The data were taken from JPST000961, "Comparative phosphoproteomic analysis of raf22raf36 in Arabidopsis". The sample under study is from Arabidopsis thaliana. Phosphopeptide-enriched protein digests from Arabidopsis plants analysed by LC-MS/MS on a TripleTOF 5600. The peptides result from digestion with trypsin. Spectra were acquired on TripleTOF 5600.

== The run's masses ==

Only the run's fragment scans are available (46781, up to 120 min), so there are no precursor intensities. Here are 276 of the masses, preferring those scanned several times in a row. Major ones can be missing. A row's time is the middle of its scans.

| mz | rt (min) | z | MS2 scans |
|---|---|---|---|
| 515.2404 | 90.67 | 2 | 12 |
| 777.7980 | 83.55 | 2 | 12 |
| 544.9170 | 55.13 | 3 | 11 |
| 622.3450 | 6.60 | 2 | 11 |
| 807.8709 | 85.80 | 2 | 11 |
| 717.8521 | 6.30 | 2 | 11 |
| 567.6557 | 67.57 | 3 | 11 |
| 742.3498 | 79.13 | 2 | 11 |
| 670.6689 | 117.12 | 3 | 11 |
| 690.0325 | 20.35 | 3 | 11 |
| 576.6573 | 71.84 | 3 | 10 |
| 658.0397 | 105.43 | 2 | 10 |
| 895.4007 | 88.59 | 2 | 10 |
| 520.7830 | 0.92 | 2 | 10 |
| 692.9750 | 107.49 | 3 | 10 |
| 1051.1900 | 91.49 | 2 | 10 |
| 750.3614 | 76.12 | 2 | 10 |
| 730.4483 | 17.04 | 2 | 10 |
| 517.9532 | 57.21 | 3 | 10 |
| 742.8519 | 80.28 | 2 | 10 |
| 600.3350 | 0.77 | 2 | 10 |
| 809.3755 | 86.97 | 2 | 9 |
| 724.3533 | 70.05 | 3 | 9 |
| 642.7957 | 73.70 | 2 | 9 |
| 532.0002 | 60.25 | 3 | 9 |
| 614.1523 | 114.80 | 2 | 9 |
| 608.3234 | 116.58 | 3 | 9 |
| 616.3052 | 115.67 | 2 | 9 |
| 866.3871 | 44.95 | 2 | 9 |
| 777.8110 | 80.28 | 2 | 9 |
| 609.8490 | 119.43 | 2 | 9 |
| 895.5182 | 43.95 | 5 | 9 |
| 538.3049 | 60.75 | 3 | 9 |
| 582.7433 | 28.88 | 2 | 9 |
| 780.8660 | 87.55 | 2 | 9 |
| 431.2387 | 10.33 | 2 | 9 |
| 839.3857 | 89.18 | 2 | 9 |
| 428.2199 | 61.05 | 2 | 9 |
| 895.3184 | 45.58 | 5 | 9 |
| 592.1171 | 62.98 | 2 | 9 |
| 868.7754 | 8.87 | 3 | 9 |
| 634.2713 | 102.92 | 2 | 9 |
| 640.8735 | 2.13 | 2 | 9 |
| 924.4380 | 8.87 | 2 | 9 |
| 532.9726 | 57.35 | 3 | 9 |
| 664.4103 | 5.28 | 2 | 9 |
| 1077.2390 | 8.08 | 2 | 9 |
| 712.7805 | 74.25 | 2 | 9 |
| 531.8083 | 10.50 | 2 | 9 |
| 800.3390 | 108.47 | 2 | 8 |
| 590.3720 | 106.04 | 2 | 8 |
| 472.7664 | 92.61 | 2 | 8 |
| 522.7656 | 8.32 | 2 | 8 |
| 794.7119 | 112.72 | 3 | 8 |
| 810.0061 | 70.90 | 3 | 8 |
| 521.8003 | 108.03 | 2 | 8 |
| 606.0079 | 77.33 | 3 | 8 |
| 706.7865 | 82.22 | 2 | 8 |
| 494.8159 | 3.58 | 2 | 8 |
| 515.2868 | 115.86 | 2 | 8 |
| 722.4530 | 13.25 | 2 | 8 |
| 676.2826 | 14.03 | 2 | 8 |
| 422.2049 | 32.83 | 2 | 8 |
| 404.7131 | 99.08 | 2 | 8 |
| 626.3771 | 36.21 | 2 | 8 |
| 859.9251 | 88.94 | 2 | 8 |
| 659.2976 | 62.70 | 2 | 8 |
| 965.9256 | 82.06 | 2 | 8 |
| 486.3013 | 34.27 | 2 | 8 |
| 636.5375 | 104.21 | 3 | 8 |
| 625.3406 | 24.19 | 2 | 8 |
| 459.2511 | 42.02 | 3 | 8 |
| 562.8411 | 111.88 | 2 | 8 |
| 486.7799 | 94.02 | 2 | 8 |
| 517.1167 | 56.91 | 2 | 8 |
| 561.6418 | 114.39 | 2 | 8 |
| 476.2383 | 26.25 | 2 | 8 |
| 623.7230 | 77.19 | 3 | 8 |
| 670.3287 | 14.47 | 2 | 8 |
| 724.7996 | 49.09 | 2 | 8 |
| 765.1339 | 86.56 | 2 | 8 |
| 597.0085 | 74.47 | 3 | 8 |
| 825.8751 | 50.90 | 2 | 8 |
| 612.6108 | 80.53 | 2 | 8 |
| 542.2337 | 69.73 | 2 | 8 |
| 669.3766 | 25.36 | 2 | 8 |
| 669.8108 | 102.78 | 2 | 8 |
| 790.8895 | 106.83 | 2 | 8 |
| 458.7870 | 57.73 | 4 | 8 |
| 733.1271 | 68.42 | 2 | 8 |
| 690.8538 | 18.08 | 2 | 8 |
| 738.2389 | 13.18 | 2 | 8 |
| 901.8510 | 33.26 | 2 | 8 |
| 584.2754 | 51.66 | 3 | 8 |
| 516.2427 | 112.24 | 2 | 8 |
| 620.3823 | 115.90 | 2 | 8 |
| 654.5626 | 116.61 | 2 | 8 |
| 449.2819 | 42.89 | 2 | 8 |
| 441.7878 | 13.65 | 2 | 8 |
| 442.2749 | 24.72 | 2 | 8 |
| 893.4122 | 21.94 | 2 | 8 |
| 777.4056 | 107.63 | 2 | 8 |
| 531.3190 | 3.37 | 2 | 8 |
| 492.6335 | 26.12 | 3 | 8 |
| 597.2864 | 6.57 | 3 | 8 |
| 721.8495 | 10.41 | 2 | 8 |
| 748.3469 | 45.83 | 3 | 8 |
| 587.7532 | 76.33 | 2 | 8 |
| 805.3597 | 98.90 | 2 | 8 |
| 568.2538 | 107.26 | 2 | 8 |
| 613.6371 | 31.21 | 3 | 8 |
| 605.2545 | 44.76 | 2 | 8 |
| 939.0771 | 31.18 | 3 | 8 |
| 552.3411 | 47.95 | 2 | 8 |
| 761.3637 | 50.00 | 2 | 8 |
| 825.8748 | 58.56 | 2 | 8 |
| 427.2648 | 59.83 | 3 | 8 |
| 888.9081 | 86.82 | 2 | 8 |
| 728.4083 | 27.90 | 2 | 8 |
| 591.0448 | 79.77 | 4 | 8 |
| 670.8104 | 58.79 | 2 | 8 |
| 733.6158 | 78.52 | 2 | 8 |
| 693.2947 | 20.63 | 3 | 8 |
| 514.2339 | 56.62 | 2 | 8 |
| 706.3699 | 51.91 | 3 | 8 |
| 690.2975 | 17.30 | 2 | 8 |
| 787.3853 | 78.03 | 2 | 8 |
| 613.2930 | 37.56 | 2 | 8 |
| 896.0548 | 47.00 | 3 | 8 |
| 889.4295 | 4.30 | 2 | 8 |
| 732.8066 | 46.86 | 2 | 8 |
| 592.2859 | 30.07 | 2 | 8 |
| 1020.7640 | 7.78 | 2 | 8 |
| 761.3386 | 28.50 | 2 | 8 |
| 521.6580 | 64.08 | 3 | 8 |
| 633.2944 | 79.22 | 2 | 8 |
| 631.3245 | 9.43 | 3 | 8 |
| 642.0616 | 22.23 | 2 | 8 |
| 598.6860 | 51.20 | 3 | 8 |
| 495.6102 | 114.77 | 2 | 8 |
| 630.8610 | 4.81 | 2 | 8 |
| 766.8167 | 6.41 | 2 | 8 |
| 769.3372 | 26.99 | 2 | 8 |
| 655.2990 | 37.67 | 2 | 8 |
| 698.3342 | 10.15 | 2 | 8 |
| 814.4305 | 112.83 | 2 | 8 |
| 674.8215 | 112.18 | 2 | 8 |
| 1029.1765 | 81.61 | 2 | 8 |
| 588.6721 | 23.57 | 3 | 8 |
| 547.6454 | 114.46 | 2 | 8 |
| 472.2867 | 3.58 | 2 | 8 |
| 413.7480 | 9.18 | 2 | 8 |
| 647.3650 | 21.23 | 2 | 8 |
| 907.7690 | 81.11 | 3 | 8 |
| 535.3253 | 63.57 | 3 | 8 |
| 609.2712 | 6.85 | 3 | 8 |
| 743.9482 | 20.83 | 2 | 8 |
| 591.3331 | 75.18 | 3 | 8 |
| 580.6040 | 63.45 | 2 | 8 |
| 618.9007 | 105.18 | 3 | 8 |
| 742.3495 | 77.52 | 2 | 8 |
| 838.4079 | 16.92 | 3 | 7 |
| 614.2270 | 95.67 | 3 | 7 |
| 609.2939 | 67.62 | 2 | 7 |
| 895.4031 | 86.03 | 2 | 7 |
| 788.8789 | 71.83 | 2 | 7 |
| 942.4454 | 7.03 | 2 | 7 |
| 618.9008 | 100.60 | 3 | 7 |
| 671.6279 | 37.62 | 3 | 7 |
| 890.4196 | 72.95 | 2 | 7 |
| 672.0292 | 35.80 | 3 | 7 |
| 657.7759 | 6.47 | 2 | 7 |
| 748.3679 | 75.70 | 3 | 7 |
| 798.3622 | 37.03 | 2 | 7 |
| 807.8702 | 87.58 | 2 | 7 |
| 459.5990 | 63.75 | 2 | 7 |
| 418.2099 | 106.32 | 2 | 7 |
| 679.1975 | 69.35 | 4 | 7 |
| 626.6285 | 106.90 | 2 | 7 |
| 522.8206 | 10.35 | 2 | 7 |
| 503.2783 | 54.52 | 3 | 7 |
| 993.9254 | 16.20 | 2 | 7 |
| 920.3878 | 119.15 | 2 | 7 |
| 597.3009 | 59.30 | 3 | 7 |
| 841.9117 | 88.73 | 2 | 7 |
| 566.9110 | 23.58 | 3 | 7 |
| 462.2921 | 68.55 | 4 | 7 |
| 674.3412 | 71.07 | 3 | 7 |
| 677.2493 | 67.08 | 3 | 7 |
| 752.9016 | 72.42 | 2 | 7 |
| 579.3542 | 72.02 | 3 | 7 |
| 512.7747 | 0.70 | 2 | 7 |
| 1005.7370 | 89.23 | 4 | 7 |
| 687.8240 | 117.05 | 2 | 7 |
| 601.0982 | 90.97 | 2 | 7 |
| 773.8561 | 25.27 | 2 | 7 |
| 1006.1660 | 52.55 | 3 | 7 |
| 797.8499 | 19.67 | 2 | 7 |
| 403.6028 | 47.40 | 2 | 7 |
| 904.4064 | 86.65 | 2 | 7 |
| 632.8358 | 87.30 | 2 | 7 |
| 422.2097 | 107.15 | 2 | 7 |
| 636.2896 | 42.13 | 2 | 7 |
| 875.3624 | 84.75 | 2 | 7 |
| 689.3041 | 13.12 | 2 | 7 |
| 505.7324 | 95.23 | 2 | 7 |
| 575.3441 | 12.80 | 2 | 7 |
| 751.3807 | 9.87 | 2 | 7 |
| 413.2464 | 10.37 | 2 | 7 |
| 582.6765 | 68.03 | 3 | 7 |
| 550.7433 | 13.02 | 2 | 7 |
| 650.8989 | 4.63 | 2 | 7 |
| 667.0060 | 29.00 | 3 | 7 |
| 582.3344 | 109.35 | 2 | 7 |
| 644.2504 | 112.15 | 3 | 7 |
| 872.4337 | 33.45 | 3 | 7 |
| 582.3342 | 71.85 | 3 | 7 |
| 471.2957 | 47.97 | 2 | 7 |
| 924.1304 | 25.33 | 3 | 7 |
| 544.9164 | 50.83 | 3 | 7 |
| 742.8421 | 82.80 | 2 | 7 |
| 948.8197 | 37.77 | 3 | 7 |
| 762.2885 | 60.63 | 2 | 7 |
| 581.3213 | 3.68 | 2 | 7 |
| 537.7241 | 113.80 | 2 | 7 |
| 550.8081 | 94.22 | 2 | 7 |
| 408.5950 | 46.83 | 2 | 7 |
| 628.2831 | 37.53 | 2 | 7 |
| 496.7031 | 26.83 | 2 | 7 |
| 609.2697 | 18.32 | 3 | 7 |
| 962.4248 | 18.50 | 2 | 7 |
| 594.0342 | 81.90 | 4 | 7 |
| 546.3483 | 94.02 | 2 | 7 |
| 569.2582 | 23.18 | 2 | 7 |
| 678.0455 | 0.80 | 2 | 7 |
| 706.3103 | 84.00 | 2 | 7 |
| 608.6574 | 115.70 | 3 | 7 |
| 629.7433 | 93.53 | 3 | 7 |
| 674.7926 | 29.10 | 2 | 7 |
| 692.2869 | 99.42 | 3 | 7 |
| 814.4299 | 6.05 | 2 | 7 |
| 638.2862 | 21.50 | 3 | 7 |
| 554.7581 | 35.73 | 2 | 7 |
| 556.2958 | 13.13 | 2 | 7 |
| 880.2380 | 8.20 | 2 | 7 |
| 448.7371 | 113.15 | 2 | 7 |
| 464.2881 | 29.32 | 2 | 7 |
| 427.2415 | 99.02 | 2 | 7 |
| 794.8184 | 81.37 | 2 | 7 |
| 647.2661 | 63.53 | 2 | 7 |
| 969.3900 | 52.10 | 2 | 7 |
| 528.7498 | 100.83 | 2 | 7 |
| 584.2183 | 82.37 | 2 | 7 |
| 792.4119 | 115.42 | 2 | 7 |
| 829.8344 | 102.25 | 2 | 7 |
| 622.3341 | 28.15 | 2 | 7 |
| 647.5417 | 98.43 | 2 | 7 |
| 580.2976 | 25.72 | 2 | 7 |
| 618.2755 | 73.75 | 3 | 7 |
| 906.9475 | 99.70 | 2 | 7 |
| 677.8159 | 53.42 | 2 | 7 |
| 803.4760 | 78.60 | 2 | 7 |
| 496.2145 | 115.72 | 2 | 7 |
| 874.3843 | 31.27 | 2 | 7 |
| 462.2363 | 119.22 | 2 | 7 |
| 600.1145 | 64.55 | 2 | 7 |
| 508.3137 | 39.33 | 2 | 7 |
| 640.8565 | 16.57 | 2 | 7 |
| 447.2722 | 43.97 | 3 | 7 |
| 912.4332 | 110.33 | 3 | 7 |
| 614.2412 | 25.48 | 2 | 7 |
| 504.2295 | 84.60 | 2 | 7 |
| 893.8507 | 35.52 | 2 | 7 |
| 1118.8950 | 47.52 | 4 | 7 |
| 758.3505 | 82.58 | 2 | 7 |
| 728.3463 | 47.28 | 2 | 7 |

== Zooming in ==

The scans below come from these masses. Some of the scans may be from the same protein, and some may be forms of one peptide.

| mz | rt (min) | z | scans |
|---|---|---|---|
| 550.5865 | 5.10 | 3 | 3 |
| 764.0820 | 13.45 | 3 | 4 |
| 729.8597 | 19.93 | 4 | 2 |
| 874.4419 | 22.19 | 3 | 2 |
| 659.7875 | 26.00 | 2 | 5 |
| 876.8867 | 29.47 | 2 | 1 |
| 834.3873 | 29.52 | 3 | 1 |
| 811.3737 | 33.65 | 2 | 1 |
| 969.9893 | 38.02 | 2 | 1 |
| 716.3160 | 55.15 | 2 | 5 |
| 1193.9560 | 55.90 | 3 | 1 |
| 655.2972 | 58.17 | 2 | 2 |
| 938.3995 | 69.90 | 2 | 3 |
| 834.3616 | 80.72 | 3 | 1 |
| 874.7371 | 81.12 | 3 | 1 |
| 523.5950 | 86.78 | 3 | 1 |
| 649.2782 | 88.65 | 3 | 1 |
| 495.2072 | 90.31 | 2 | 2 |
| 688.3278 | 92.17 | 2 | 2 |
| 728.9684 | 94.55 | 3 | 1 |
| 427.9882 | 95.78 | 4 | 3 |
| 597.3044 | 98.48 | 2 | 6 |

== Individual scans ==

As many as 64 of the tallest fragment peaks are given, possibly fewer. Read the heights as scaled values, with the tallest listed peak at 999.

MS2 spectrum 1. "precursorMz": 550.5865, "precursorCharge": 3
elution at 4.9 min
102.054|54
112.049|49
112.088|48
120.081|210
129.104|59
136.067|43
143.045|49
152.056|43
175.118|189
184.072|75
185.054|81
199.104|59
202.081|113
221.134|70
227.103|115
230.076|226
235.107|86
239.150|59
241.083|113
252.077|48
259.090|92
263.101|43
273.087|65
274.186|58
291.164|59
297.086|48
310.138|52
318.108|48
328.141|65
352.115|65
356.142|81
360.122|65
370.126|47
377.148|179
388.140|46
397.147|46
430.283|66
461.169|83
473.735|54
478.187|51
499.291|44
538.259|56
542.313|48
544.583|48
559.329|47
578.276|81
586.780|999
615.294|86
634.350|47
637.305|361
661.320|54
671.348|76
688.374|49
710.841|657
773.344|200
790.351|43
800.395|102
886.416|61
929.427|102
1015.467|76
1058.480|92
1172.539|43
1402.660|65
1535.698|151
What it could be: {"NDFTPEEEEEVRR": "confident"}
What each peak is:
175.12,y1
430.28,y3
559.33,y4
688.37,y5
473.74,y7^2+
538.26,y8^2+
1172.54,y9
586.78,y9^2+
637.31,y10^2+
710.84,y11^2+
1535.70,y12
230.08,b2
377.15,b3
478.19,b4
542.31,y4-NH3
671.35,y5-NH3
800.40,y6-NH3
929.43,y7-NH3
1058.48,y8-NH3
578.28,y9-NH3^2+
1402.66,y11-H2O
360.12,b3-NH3
461.17,b4-NH3
202.08,a2
544.58,parent-H2O^3+
227.10,int. PE
235.11,int. DF-CO
241.08,int. EE-H2O
259.09,int. EE
263.10,int. DF
356.14,int. PEE
102.05,immonium E
112.09,immonium R-NH3
120.08,immonium F

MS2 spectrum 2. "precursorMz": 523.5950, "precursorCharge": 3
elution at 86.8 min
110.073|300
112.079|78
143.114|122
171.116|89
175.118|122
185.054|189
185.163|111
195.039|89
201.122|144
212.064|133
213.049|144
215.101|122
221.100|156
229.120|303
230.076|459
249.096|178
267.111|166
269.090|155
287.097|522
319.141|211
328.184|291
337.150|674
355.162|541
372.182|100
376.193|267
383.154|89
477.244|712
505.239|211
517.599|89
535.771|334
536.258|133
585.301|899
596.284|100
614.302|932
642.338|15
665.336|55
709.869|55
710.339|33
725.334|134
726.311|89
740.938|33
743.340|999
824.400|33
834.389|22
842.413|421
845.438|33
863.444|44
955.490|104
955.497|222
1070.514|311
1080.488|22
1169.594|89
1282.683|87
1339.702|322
What it could be: {"DNGIVDLVEHTSNR": "confident"}
What each peak is:
175.12,y1
376.19,y3
477.24,y4
614.30,y5
743.34,y6
372.18,y6^2+
842.41,y7
955.50,y8
1070.51,y9
535.77,y9^2+
1169.59,y10
585.30,y10^2+
1282.68,y11
1339.70,y12
230.08,b2
287.10,b3
955.49,b9
596.28,y5-H2O
725.33,y6-H2O
726.31,y6-NH3
824.40,y7-H2O
212.06,b2-H2O
213.05,b2-NH3
269.09,b3-H2O
383.15,b4-NH3
710.34,b7-NH3
517.60,parent-H2O^3+
201.12,int. DL-CO
229.12,int. DL
267.11,int. EH
110.07,immonium H

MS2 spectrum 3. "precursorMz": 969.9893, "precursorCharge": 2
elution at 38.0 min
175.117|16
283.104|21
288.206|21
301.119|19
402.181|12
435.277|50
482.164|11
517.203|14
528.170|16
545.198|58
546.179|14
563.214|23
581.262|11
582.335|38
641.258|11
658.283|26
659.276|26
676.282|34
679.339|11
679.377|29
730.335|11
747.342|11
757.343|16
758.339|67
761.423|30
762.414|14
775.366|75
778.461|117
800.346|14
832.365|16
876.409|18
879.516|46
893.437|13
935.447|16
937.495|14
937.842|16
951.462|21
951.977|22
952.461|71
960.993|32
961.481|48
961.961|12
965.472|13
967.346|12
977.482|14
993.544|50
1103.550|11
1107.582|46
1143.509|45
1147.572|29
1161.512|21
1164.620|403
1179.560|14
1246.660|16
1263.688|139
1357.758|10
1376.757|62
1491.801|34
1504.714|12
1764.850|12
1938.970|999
What it could be: {"EGNFDLVGNNTPVFFIR": "confident"}
What each peak is:
175.12,y1
288.21,y2
435.28,y3
582.34,y4
778.46,y6
879.52,y7
993.54,y8
1107.58,y9
1164.62,y10
1263.69,y11
1376.76,y12
1491.80,y13
301.12,b3
563.21,b5
676.28,b6
775.37,b7
1161.51,b11
1504.71,b14
1764.85,b16
761.42,y6-NH3
1147.57,y10-NH3
1246.66,y11-NH3
283.10,b3-H2O
545.20,b5-H2O
546.18,b5-NH3
658.28,b6-H2O
659.28,b6-NH3
757.34,b7-H2O
758.34,b7-NH3
1143.51,b11-H2O
960.99,parent-H2O^2+
961.48,parent-NH3^2+
1938.97,parent

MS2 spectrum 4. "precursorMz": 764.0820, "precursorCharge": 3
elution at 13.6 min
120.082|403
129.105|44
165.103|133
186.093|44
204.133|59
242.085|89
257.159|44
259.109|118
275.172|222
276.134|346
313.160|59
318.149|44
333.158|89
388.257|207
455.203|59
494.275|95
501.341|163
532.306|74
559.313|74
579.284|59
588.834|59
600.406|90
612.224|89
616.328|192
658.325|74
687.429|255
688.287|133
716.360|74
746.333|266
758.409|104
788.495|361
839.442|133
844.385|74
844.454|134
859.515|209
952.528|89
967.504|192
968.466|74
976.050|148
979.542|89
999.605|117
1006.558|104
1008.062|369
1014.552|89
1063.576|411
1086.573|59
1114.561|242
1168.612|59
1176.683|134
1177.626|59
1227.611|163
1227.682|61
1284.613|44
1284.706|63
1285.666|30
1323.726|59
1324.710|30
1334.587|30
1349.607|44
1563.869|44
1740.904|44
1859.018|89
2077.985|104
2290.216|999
What it could be: {"FQGVVEHGLFLGM(+15.99)ATSVIIAGK": "confident"}
What each peak is:
204.13,y2
275.17,y3
388.26,y4
501.34,y5
600.41,y6
687.43,y7
788.50,y8
859.52,y9
1006.56,y10
1063.58,y11
1176.68,y12
588.83,y12^2+
1323.73,y13
1859.02,y18
979.54,y19^2+
1008.06,y20^2+
276.13,b2
333.16,b3
967.50,b9
1114.56,b10
716.36,b13^2+
257.16,y3-H2O
976.05,y20-CH4SO^2+
259.11,b2-NH3
1086.57,a10
758.41,parent-NH3^3+
2290.22,parent
318.15,int. LGM(+15.99)
120.08,immonium F

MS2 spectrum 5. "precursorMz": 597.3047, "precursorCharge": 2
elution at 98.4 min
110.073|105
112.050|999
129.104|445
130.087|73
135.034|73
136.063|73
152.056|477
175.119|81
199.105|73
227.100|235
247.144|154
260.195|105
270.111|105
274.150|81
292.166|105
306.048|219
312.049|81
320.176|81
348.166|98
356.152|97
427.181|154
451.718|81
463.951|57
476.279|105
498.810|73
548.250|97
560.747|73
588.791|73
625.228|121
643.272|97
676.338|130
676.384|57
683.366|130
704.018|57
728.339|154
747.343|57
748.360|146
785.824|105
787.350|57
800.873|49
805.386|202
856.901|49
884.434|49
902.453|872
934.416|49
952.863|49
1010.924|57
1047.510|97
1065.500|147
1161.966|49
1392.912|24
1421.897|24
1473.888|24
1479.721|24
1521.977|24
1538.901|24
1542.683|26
What it could be: {"KYPEEASELK": "confident"}
What each peak is:
260.20,y2
476.28,y4
676.34,y6
902.45,y8
1065.50,y9
292.17,b2
805.39,b7
934.42,b8
1047.51,b9
130.09,y1-NH3
884.43,y8-H2O
274.15,b2-H2O
787.35,b7-H2O
588.79,parent-NH3^2+
427.18,int. PEEA

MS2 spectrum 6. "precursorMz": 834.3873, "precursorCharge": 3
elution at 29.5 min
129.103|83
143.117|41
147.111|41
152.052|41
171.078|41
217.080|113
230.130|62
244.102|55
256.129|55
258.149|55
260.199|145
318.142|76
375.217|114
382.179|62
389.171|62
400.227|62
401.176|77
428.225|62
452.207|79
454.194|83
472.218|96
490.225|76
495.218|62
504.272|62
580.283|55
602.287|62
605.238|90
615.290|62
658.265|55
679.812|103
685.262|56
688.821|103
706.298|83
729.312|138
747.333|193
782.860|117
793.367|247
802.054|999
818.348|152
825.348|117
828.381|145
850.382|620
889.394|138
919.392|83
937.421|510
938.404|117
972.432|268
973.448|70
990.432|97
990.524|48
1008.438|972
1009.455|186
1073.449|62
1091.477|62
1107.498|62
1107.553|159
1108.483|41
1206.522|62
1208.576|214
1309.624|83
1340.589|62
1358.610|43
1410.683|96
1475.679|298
What it could be: {"SETTADAAAATTTTTVASGSSDEDLK": "confident"}
What each peak is:
147.11,y1
260.20,y2
375.22,y3
504.27,y4
793.37,y7
850.38,y8
937.42,y9
1008.44,y10
1107.50,y11
1208.58,y12
1309.62,y13
1410.68,y14
217.08,b2
605.24,b6
818.35,b9
889.39,b10
990.43,b11
1091.48,b12
129.10,y1-H2O
919.39,y9-H2O
658.27,b7-H2O
729.31,b8-H2O
972.43,b11-H2O
1475.68,b16-H2O
828.38,parent-H2O^3+

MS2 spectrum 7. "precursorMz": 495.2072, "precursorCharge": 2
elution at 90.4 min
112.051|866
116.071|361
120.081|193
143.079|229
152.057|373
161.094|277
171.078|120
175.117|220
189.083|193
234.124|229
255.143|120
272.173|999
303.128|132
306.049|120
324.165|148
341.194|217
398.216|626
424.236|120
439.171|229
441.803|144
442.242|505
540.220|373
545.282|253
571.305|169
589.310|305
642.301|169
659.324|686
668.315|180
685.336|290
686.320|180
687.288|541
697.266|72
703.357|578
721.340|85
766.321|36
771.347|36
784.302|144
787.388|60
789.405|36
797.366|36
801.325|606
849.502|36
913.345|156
What it could be: {"STNFTS(+79.97)PR": "confident"}
What each peak is:
175.12,y1
272.17,y2
439.17,y3
540.22,y4
687.29,y5
801.33,y6
189.08,b2
303.13,b3
255.14,y2-NH3
341.19,y3-H3PO4
442.24,y4-H3PO4
589.31,y5-H3PO4
703.36,y6-H3PO4
784.30,y6-NH3
171.08,b2-H2O
161.09,a2
120.08,immonium F

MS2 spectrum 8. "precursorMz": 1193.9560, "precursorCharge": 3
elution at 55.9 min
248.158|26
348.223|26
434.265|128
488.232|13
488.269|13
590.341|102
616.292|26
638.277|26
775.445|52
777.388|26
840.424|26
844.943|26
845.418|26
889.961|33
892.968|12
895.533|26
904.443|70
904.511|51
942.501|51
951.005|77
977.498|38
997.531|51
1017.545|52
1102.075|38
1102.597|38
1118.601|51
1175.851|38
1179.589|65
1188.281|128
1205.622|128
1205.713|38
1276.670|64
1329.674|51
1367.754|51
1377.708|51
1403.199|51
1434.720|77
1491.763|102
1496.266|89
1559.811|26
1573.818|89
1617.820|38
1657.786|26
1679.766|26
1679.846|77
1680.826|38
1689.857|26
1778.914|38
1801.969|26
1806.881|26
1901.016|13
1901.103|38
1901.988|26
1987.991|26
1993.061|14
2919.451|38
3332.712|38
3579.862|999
What it could be: {"RDLASLGNGLQELGYTIVSTGGTASTLENAGVSVTK": "confident"}
What each peak is:
248.16,y2
434.27,y4
590.34,y6
775.45,y8
1017.55,y10
1118.60,y11
1205.62,y12
1276.67,y13
1377.71,y14
1434.72,y15
1491.76,y16
1679.85,y18
840.42,y18^2+
1778.91,y19
889.96,y19^2+
1993.06,y21
997.53,b10
1367.75,b13
844.94,b16^2+
1801.97,b17
1901.02,b18
951.01,b18^2+
1102.08,b22^2+
1403.20,b28^2+
2919.45,b29
1573.82,b32^2+
3332.71,b34
892.97,b17-NH3^2+
942.50,b18-NH3^2+
1179.59,b24-NH3^2+
1329.67,b27-H2O^2+
1188.28,parent-NH3^3+
3579.86,parent

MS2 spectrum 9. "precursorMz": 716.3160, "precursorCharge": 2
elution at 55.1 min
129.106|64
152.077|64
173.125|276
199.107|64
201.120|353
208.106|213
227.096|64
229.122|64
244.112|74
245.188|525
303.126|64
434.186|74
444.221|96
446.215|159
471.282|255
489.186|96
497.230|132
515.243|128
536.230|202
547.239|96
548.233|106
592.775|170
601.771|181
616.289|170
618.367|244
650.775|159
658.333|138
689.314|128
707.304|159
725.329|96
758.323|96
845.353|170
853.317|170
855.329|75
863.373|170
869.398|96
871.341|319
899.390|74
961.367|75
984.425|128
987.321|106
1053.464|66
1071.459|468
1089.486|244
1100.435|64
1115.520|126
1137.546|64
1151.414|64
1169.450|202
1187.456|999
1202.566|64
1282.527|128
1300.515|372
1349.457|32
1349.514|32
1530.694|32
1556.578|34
What it could be: {"TVSGTSSSSS(+79.97)PELI": "doubtful", "TVSGTSSSS(+79.97)SPELI": "doubtful", "TVSGTSS(+79.97)SSSPELI": "doubtful", "TVSGT(+79.97)SSSSSPELI": "doubtful"}
What each peak is (best match):
245.19,y2
471.28,y4
725.33,y6
899.39,y8
201.12,b2
961.37,b10
1187.46,b12
1300.52,b13
515.24,b6-H2O
689.31,b8-H2O
863.37,b10-H3PO4
1089.49,b12-H3PO4
1169.45,b12-H2O
1202.57,b13-H3PO4
1282.53,b13-H2O
707.30,parent-H2O^2+

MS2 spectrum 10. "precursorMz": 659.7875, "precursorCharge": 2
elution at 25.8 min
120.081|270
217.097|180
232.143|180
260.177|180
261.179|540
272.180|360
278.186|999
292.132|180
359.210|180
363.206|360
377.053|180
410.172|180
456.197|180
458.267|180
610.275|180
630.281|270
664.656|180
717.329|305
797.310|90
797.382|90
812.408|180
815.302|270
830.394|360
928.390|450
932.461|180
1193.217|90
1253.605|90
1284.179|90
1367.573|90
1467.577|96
What it could be: {"FSGVLSS(+79.97)SDSPR": "doubtful", "FSGVLSSS(+79.97)DSPR": "doubtful", "FSGVLSSSDS(+79.97)PR": "doubtful"}
What each peak is (best match):
359.21,y3
815.30,y7
928.39,y8
292.13,b3
630.28,y6-H3PO4
717.33,y7-H3PO4
830.39,y8-H3PO4
217.10,b2-H2O
120.08,immonium F

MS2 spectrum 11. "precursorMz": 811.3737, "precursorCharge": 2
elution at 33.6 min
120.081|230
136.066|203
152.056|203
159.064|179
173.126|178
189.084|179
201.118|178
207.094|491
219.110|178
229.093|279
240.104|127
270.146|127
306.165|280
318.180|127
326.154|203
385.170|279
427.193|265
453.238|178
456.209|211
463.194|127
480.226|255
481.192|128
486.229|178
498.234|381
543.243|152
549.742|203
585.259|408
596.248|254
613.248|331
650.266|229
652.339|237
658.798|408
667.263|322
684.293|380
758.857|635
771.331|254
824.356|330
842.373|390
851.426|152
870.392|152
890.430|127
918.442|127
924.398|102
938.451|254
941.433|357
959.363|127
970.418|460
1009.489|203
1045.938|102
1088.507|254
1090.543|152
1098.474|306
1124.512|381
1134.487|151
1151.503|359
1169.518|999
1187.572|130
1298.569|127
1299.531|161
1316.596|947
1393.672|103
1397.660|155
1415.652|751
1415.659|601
What it could be: {"NNPTADASAQQAFVTS": "confident"}
What each peak is:
207.09,y2
306.17,y3
453.24,y4
652.34,y6
851.43,y8
938.45,y9
1009.49,y10
1124.51,y11
1393.67,y14
229.09,b2
427.19,b4
498.23,b5
613.25,b6
684.29,b7
771.33,b8
842.37,b9
970.42,b10
1098.47,b11
1169.52,b12
1316.60,b13
1415.65,b14
189.08,y2-H2O
480.23,b5-H2O
667.26,b7-NH3
824.36,b9-H2O
1151.50,b12-H2O
1298.57,b13-H2O
1397.66,b14-H2O
585.26,a6
270.15,int. PTA
318.18,int. AFV
385.17,int. PTAD
456.21,int. PTADA
543.24,int. PTADAS
120.08,immonium F

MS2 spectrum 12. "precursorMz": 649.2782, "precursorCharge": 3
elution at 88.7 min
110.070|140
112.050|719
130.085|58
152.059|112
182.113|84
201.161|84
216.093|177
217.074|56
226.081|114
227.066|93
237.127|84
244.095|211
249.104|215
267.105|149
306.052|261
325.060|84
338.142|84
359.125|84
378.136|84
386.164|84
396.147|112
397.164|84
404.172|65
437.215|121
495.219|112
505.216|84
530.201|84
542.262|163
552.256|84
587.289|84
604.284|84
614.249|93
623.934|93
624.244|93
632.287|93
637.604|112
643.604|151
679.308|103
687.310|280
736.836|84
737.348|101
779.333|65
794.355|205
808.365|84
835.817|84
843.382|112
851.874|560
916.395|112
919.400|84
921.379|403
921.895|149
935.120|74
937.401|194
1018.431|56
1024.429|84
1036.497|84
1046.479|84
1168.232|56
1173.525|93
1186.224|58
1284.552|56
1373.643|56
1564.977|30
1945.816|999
What it could be: {"NEDDVAEHVEEHHEEK": "confident"}
What each peak is:
542.26,y4
679.31,y5
808.37,y6
937.40,y7
1173.53,y9
687.31,y11^2+
736.84,y12^2+
794.36,y13^2+
851.87,y14^2+
916.40,y15^2+
244.10,b2
359.13,b3
505.22,b9^2+
130.09,y1-NH3
919.40,y7-H2O
1284.55,y10-H2O
226.08,b2-H2O
227.07,b2-NH3
643.60,parent-NH3^3+
1945.82,parent
404.17,int. EHH
437.22,int. VAEH
495.22,int. EHVE
110.07,immonium H

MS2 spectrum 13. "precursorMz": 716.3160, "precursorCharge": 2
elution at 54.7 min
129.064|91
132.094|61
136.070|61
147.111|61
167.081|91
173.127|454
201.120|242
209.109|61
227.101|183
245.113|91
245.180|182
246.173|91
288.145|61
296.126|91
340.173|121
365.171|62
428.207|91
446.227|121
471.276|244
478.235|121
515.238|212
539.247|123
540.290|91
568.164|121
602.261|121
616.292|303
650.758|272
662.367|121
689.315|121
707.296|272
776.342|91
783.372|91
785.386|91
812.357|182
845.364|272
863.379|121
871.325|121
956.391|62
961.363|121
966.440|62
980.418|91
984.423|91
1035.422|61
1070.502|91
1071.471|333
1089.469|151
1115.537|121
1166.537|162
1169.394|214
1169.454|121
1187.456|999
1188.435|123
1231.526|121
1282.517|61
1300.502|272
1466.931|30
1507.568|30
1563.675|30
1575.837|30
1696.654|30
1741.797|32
What it could be: {"TVSGTSS(+79.97)SSSPELI": "doubtful", "TVSGTSSS(+79.97)SSPELI": "doubtful", "TVSGTS(+79.97)SSSSPELI": "doubtful", "TVSGTSSSS(+79.97)SPELI": "doubtful"}
What each peak is (best match):
471.28,y4
1231.53,y12
201.12,b2
446.23,b5
961.36,b10
1187.46,b12
428.21,b5-H2O
515.24,b6-H2O
689.32,b8-H3PO4
776.34,b9-H3PO4
863.38,b10-H3PO4
1089.47,b12-H3PO4
1169.45,b12-H2O
1282.52,b13-H2O
173.13,a2

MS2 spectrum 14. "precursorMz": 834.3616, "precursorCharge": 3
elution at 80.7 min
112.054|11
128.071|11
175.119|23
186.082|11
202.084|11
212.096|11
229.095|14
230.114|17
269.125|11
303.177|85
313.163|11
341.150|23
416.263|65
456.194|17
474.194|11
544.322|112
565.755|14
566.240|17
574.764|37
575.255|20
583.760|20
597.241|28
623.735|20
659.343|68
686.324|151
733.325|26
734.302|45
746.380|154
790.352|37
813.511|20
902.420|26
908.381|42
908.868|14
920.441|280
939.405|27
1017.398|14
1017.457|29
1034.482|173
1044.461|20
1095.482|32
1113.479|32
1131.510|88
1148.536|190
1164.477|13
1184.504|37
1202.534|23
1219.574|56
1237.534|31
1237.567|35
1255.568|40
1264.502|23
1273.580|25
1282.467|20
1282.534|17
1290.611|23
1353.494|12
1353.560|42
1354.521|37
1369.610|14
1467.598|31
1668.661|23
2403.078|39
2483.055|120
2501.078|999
What it could be: {"AGTENGRPSSSS(+79.97)AANNSSSDQIQR": "tentative", "AGTENGRPSS(+79.97)SSAANNSSSDQIQR": "doubtful", "AGTENGRPS(+79.97)SSSAANNSSSDQIQR": "doubtful", "AGTENGRPSSS(+79.97)SAANNSSSDQIQR": "doubtful"}
What each peak is (best match):
175.12,y1
303.18,y2
416.26,y3
544.32,y4
659.34,y5
746.38,y6
920.44,y8
1034.48,y9
1148.54,y10
574.76,y10^2+
1219.57,y11
1290.61,y12
908.38,y17^2+
230.11,b3
686.32,b7
1044.46,b11
1353.56,b14
1467.60,b15
734.30,b15^2+
1668.66,b17
902.42,y8-H2O
1017.46,y9-NH3
1131.51,y10-NH3
565.76,y10-H2O^2+
1202.53,y11-NH3
1273.58,y12-NH3
341.15,b4-H2O
1113.48,b12-H3PO4
597.24,b12-H2O^2+
1264.50,b13-H2O
1255.57,b14-H3PO4
1369.61,b15-H3PO4
2501.08,parent
202.08,int. NS
229.10,int. NN

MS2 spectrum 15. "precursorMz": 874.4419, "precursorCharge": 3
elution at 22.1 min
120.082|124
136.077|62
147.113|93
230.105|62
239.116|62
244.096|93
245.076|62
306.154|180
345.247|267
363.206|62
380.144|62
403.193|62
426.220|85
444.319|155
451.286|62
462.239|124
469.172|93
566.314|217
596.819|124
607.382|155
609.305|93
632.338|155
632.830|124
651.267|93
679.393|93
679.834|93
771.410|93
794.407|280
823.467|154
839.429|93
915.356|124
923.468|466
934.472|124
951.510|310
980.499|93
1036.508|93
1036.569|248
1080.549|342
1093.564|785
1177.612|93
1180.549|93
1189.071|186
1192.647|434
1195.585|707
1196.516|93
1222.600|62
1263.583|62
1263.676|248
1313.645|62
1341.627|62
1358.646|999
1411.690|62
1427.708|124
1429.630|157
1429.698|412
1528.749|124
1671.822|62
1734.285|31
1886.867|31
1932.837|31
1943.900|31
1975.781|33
What it could be: {"PAHLFLDEIGVAYDEQDTYVVVK": "confident"}
What each peak is:
147.11,y1
345.25,y3
444.32,y4
607.38,y5
823.47,y7
951.51,y8
1080.55,y9
1195.59,y10
1358.65,y11
679.83,y11^2+
1429.70,y12
1528.75,y13
306.15,b3
566.31,b5
679.39,b6
794.41,b7
923.47,b8
462.24,b8^2+
1093.56,b10
1192.65,b11
596.82,b11^2+
1263.68,b12
632.34,b12^2+
934.47,y8-NH3
1341.63,y11-NH3
1411.69,y12-H2O
245.08,int. DE
380.14,int. DTY
120.08,immonium F
136.08,immonium Y

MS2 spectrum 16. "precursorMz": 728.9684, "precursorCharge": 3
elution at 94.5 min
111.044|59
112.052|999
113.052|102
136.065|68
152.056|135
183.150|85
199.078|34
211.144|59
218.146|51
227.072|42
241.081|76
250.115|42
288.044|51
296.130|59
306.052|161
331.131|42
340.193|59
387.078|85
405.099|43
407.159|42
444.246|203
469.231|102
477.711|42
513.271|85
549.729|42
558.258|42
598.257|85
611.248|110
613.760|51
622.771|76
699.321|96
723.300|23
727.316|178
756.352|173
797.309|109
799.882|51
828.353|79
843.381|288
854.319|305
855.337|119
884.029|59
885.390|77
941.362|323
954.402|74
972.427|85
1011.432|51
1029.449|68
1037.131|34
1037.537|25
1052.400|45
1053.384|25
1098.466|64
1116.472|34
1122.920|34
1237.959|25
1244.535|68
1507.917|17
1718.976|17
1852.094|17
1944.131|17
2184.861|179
What it could be: {"PIEEEETGSGSQSGGES(+79.97)PEAK": "confident"}
What each peak is:
218.15,y2
444.25,y4
611.25,y5
797.31,y7
854.32,y8
941.36,y9
211.14,b2
340.19,b3
469.23,b4
727.32,b6
828.35,b7
885.39,b8
972.43,b9
1029.45,b10
1116.47,b11
1244.54,b12
513.27,y5-H3PO4
699.32,y7-H3PO4
756.35,y8-H3PO4
843.38,y9-H3PO4
1052.40,y10-NH3
558.26,y12-H3PO4^2+
954.40,b9-H2O
1011.43,b10-H2O
1098.47,b11-H2O
183.15,a2
723.30,parent-NH3^3+

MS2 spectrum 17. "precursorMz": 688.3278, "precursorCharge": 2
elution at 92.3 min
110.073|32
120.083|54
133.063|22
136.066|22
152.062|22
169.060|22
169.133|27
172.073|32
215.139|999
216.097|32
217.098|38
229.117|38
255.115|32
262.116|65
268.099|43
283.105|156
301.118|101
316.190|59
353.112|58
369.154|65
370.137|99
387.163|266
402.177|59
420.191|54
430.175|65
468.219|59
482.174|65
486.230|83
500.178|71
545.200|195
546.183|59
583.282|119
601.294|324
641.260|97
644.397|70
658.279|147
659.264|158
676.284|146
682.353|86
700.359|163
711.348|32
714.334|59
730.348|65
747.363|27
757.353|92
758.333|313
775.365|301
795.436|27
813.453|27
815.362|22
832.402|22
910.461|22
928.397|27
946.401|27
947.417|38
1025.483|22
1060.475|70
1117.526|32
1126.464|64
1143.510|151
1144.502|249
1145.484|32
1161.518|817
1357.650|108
Against scan 3, the neutral mass is about 563.32 Da lighter. Shared peaks include that scan's b3, b6, b7 and b11. Moved by the same mass: scan 3's y6 to 215.14 (y2 here), y7 to 316.19 (y3 here), y10 to 601.29 (y6 here), y11 to 700.36 (y7 here).
What it could be: {"EGNFDLVGNNTPV": "confident"}
What each peak is:
215.14,y2
316.19,y3
601.29,y6
700.36,y7
813.45,y8
301.12,b3
676.28,b6
775.37,b7
1060.48,b10
1161.52,b11
583.28,y6-H2O
682.35,y7-H2O
795.44,y8-H2O
910.46,y9-H2O
169.06,b2-H2O
283.11,b3-H2O
430.18,b4-H2O
545.20,b5-H2O
546.18,b5-NH3
658.28,b6-H2O
659.26,b6-NH3
757.35,b7-H2O
758.33,b7-NH3
815.36,b8-NH3
928.40,b9-H2O
1143.51,b11-H2O
1144.50,b11-NH3
172.07,int. GN
216.10,int. NT
229.12,int. DL
387.16,int. GNNT
120.08,immonium F

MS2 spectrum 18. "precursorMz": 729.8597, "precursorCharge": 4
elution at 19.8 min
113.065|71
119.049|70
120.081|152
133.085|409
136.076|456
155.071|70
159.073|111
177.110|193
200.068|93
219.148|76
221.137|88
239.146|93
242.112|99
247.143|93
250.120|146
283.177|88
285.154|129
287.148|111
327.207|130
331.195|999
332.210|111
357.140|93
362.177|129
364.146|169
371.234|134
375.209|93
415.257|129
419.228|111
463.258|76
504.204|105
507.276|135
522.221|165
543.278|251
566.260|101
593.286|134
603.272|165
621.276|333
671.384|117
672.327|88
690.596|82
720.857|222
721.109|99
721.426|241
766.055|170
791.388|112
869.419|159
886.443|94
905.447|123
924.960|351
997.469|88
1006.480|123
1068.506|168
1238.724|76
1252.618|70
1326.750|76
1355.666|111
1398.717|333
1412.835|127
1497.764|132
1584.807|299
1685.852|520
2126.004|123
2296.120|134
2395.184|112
What it could be: {"ASTDFVGLNYYTSVFSNHLEKPDPSK": "confident"}
What each peak is:
331.20,y3
543.28,y5
671.38,y6
1398.72,y12
1497.76,y13
1584.81,y14
1685.85,y15
924.96,y16^2+
1006.48,y17^2+
2126.00,y18
2296.12,y20
766.06,y20^3+
2395.18,y21
886.44,y23^3+
159.07,b2
522.22,b5
621.28,b6
791.39,b8
905.45,b9
1068.51,b10
997.47,y17-H2O^2+
242.11,b3-H2O
357.14,b4-H2O
504.20,b5-H2O
603.27,b6-H2O
219.15,int. FV-CO
247.14,int. FV
285.15,int. GLN
120.08,immonium F
136.08,immonium Y

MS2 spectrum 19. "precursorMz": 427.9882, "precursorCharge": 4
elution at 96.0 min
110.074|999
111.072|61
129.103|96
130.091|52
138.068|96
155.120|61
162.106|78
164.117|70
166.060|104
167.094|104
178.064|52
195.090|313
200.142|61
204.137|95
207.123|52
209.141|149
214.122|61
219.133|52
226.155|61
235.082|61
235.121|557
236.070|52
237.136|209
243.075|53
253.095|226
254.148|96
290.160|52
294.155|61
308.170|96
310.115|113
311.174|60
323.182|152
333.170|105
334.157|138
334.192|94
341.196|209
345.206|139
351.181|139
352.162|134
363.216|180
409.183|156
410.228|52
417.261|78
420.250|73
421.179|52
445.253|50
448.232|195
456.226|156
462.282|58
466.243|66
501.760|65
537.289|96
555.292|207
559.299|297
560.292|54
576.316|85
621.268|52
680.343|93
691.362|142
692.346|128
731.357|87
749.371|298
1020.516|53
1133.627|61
What it could be: {"KPHVNIGTIGHVDHGK": "confident"}
What each peak is:
204.14,y2
341.20,y3
456.23,y4
555.29,y5
692.35,y6
749.37,y7
1020.52,y10
1133.63,y11
226.16,b2
363.22,b3
462.28,b4
576.32,b5
345.21,b6^2+
129.10,y1-H2O
323.18,y3-H2O
731.36,y7-H2O
501.76,y10-H2O^2+
445.25,b4-NH3
559.30,b5-NH3
294.16,int. GHV
308.17,int. IGH
310.12,int. DHG
351.18,int. HVN
352.16,int. HVD
409.18,int. GHVD
448.23,int. PHVN
110.07,immonium H

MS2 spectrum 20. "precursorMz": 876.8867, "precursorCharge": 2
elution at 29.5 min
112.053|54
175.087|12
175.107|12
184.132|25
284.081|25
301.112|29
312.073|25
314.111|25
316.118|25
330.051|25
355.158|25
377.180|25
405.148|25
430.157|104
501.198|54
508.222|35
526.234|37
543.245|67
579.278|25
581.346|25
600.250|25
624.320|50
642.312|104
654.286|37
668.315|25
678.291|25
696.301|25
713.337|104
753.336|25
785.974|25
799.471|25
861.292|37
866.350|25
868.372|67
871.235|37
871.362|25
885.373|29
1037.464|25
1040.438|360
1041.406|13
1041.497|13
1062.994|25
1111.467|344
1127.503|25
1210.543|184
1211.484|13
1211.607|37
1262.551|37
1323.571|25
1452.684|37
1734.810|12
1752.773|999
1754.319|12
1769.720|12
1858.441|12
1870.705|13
What it could be: {"NGEEIVAGDDVYGGSDR": "confident"}
What each peak is:
377.18,y3
654.29,y6
868.37,y8
1040.44,y10
1111.47,y11
1210.54,y12
1452.68,y14
301.11,b3
430.16,b4
543.25,b5
642.31,b6
713.34,b7
1262.55,b12
753.34,b8-NH3
1752.77,parent

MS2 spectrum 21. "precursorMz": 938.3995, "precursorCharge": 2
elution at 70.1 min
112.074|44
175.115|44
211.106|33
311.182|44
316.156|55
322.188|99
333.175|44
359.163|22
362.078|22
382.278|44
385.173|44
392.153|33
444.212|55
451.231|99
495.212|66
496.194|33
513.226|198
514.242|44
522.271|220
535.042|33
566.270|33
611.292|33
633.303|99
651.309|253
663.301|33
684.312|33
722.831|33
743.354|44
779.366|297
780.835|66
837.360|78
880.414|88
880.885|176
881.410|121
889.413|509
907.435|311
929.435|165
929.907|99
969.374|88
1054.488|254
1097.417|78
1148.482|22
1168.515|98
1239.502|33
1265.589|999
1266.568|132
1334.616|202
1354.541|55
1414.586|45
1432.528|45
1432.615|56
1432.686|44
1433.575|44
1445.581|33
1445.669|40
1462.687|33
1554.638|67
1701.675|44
What it could be: {"SDIQS(+79.97)PNFQQEAEFR": "confident"}
What each peak is:
175.12,y1
322.19,y2
451.23,y3
522.27,y4
651.31,y5
779.37,y6
907.44,y7
1054.49,y8
1168.52,y9
1265.59,y10
633.30,y10^2+
1432.62,y11
780.84,y12^2+
837.36,y13^2+
316.16,b3
444.21,b4
969.37,b8
1097.42,b9
1354.54,b11
1554.64,b13
1701.68,b14
1334.62,y11-H3PO4
1414.59,y11-H2O
1462.69,y12-H3PO4
513.23,b5-H3PO4
889.41,parent-H3PO4^2+

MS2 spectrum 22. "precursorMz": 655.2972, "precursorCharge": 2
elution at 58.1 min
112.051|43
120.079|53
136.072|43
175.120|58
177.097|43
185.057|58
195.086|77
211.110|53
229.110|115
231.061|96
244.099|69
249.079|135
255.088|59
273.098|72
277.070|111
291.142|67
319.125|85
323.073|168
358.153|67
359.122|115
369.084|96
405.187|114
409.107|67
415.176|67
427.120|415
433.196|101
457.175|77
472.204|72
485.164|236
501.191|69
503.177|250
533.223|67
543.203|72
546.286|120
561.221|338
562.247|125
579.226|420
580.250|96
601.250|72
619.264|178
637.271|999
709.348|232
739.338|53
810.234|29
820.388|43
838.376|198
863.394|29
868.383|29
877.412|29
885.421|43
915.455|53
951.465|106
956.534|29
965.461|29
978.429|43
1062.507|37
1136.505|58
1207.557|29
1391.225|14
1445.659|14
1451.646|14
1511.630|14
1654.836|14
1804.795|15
What it could be: {"DDQLEYLEER": "confident"}
What each peak is:
175.12,y1
433.20,y3
546.29,y4
709.35,y5
951.47,y7
231.06,b2
359.12,b3
472.20,b4
601.25,b5
820.39,y6-H2O
1062.51,y8-NH3

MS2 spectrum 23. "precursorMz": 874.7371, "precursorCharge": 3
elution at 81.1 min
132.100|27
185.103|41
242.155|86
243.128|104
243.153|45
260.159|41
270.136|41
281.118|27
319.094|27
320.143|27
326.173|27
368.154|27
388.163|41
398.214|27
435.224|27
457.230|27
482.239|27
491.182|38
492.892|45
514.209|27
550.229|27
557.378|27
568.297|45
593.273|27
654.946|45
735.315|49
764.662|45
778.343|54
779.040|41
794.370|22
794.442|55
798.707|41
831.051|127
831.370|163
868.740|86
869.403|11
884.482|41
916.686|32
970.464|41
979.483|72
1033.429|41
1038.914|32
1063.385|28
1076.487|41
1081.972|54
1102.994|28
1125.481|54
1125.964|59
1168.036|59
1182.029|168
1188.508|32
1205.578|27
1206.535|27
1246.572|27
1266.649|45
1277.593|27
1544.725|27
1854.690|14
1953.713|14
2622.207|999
What it could be: {"LSSPNSPGSNHQAGSS(+79.97)QHPDLALQL": "tentative", "LSSPNSPGSNHQAGS(+79.97)SQHPDLALQL": "tentative"}
What each peak is (best match):
132.10,y1
260.16,y2
1544.73,y14
1168.04,y22^2+
1206.54,b12
1277.59,b13
1033.43,b20^2+
1125.48,b22^2+
1182.03,b23^2+
1076.49,b22-H3PO4^2+
868.74,parent-H2O^3+
2622.21,parent

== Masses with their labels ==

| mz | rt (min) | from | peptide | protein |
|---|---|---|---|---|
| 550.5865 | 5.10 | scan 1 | NDFTPEEEEEVRR | SKP1B (or a close relative) |
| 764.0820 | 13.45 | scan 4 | FQGVVEHGLFLGM(+15.99)ATSVIIAGK | RPI3 |
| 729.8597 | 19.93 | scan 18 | ASTDFVGLNYYTSVFSNHLEKPDPSK | BGLU23 |
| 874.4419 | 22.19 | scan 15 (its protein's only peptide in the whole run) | PAHLFLDEIGVAYDEQDTYVVVK | THI1 (rests on one peptide) |
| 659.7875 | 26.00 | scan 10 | FSGVLSS(+79.97)SDSPR (site uncertain) | ATG13A |
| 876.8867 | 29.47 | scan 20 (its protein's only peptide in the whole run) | NGEEIVAGDDVYGGSDR | At3g57050 (rests on one peptide) |
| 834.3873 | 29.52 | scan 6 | SETTADAAAATTTTTVASGSSDEDLK | SKP1B |
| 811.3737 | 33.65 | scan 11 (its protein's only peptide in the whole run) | NNPTADASAQQAFVTS | GLL22 (rests on one peptide) |
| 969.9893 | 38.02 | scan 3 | EGNFDLVGNNTPVFFIR | CAT3 |
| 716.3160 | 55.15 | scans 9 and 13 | TVSGTSS(+79.97)SSSPELI (only a guess) | I-2, if the peptide is right |
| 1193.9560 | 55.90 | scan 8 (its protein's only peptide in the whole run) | RDLASLGNGLQELGYTIVSTGGTASTLENAGVSVTK | hypothetical protein (A0A7G2EHA6) (rests on one peptide) |
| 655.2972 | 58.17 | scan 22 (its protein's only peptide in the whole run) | DDQLEYLEER | HSP90-1 (rests on one peptide) |
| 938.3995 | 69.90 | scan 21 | SDIQS(+79.97)PNFQQEAEFR | AGD14 |
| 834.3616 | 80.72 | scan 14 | AGTENGRPSSSS(+79.97)AANNSSSDQIQR (site uncertain) | TPR2 |
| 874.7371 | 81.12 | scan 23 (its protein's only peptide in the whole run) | LSSPNSPGSNHQAGSS(+79.97)QHPDLALQL (site uncertain) | At1g76380 (A4FVS4) (rests on one peptide) |
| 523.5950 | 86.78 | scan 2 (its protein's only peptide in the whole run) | DNGIVDLVEHTSNR | Diphthine--ammonia ligase (F4J3Q1) (rests on one peptide) |
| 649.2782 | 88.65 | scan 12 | NEDDVAEHVEEHHEEK | At1g52360 |
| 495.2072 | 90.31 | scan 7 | STNFTS(+79.97)PR | REC2 |
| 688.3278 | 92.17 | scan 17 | EGNFDLVGNNTPV | CAT3 |
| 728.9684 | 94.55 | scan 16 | PIEEEETGSGSQSGGES(+79.97)PEAK | hypothetical protein (A0A7G2E0N8) |
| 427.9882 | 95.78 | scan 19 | KPHVNIGTIGHVDHGK | TUFA |
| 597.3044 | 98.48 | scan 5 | KYPEEASELK | TKL-1 |

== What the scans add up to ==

- Scans 1 and 6: 2 peptides of SKP1-like protein 1B (SKP1B, Q9FHW7). These scans cover residues 70-95 and 152-164 of its 171 residues. 1 of the peptides could also come from a close relative.
- Scans 3 and 17: 2 peptides of Catalase-3 (CAT3, Q42547). These scans cover residues 130-146 of its 492 residues.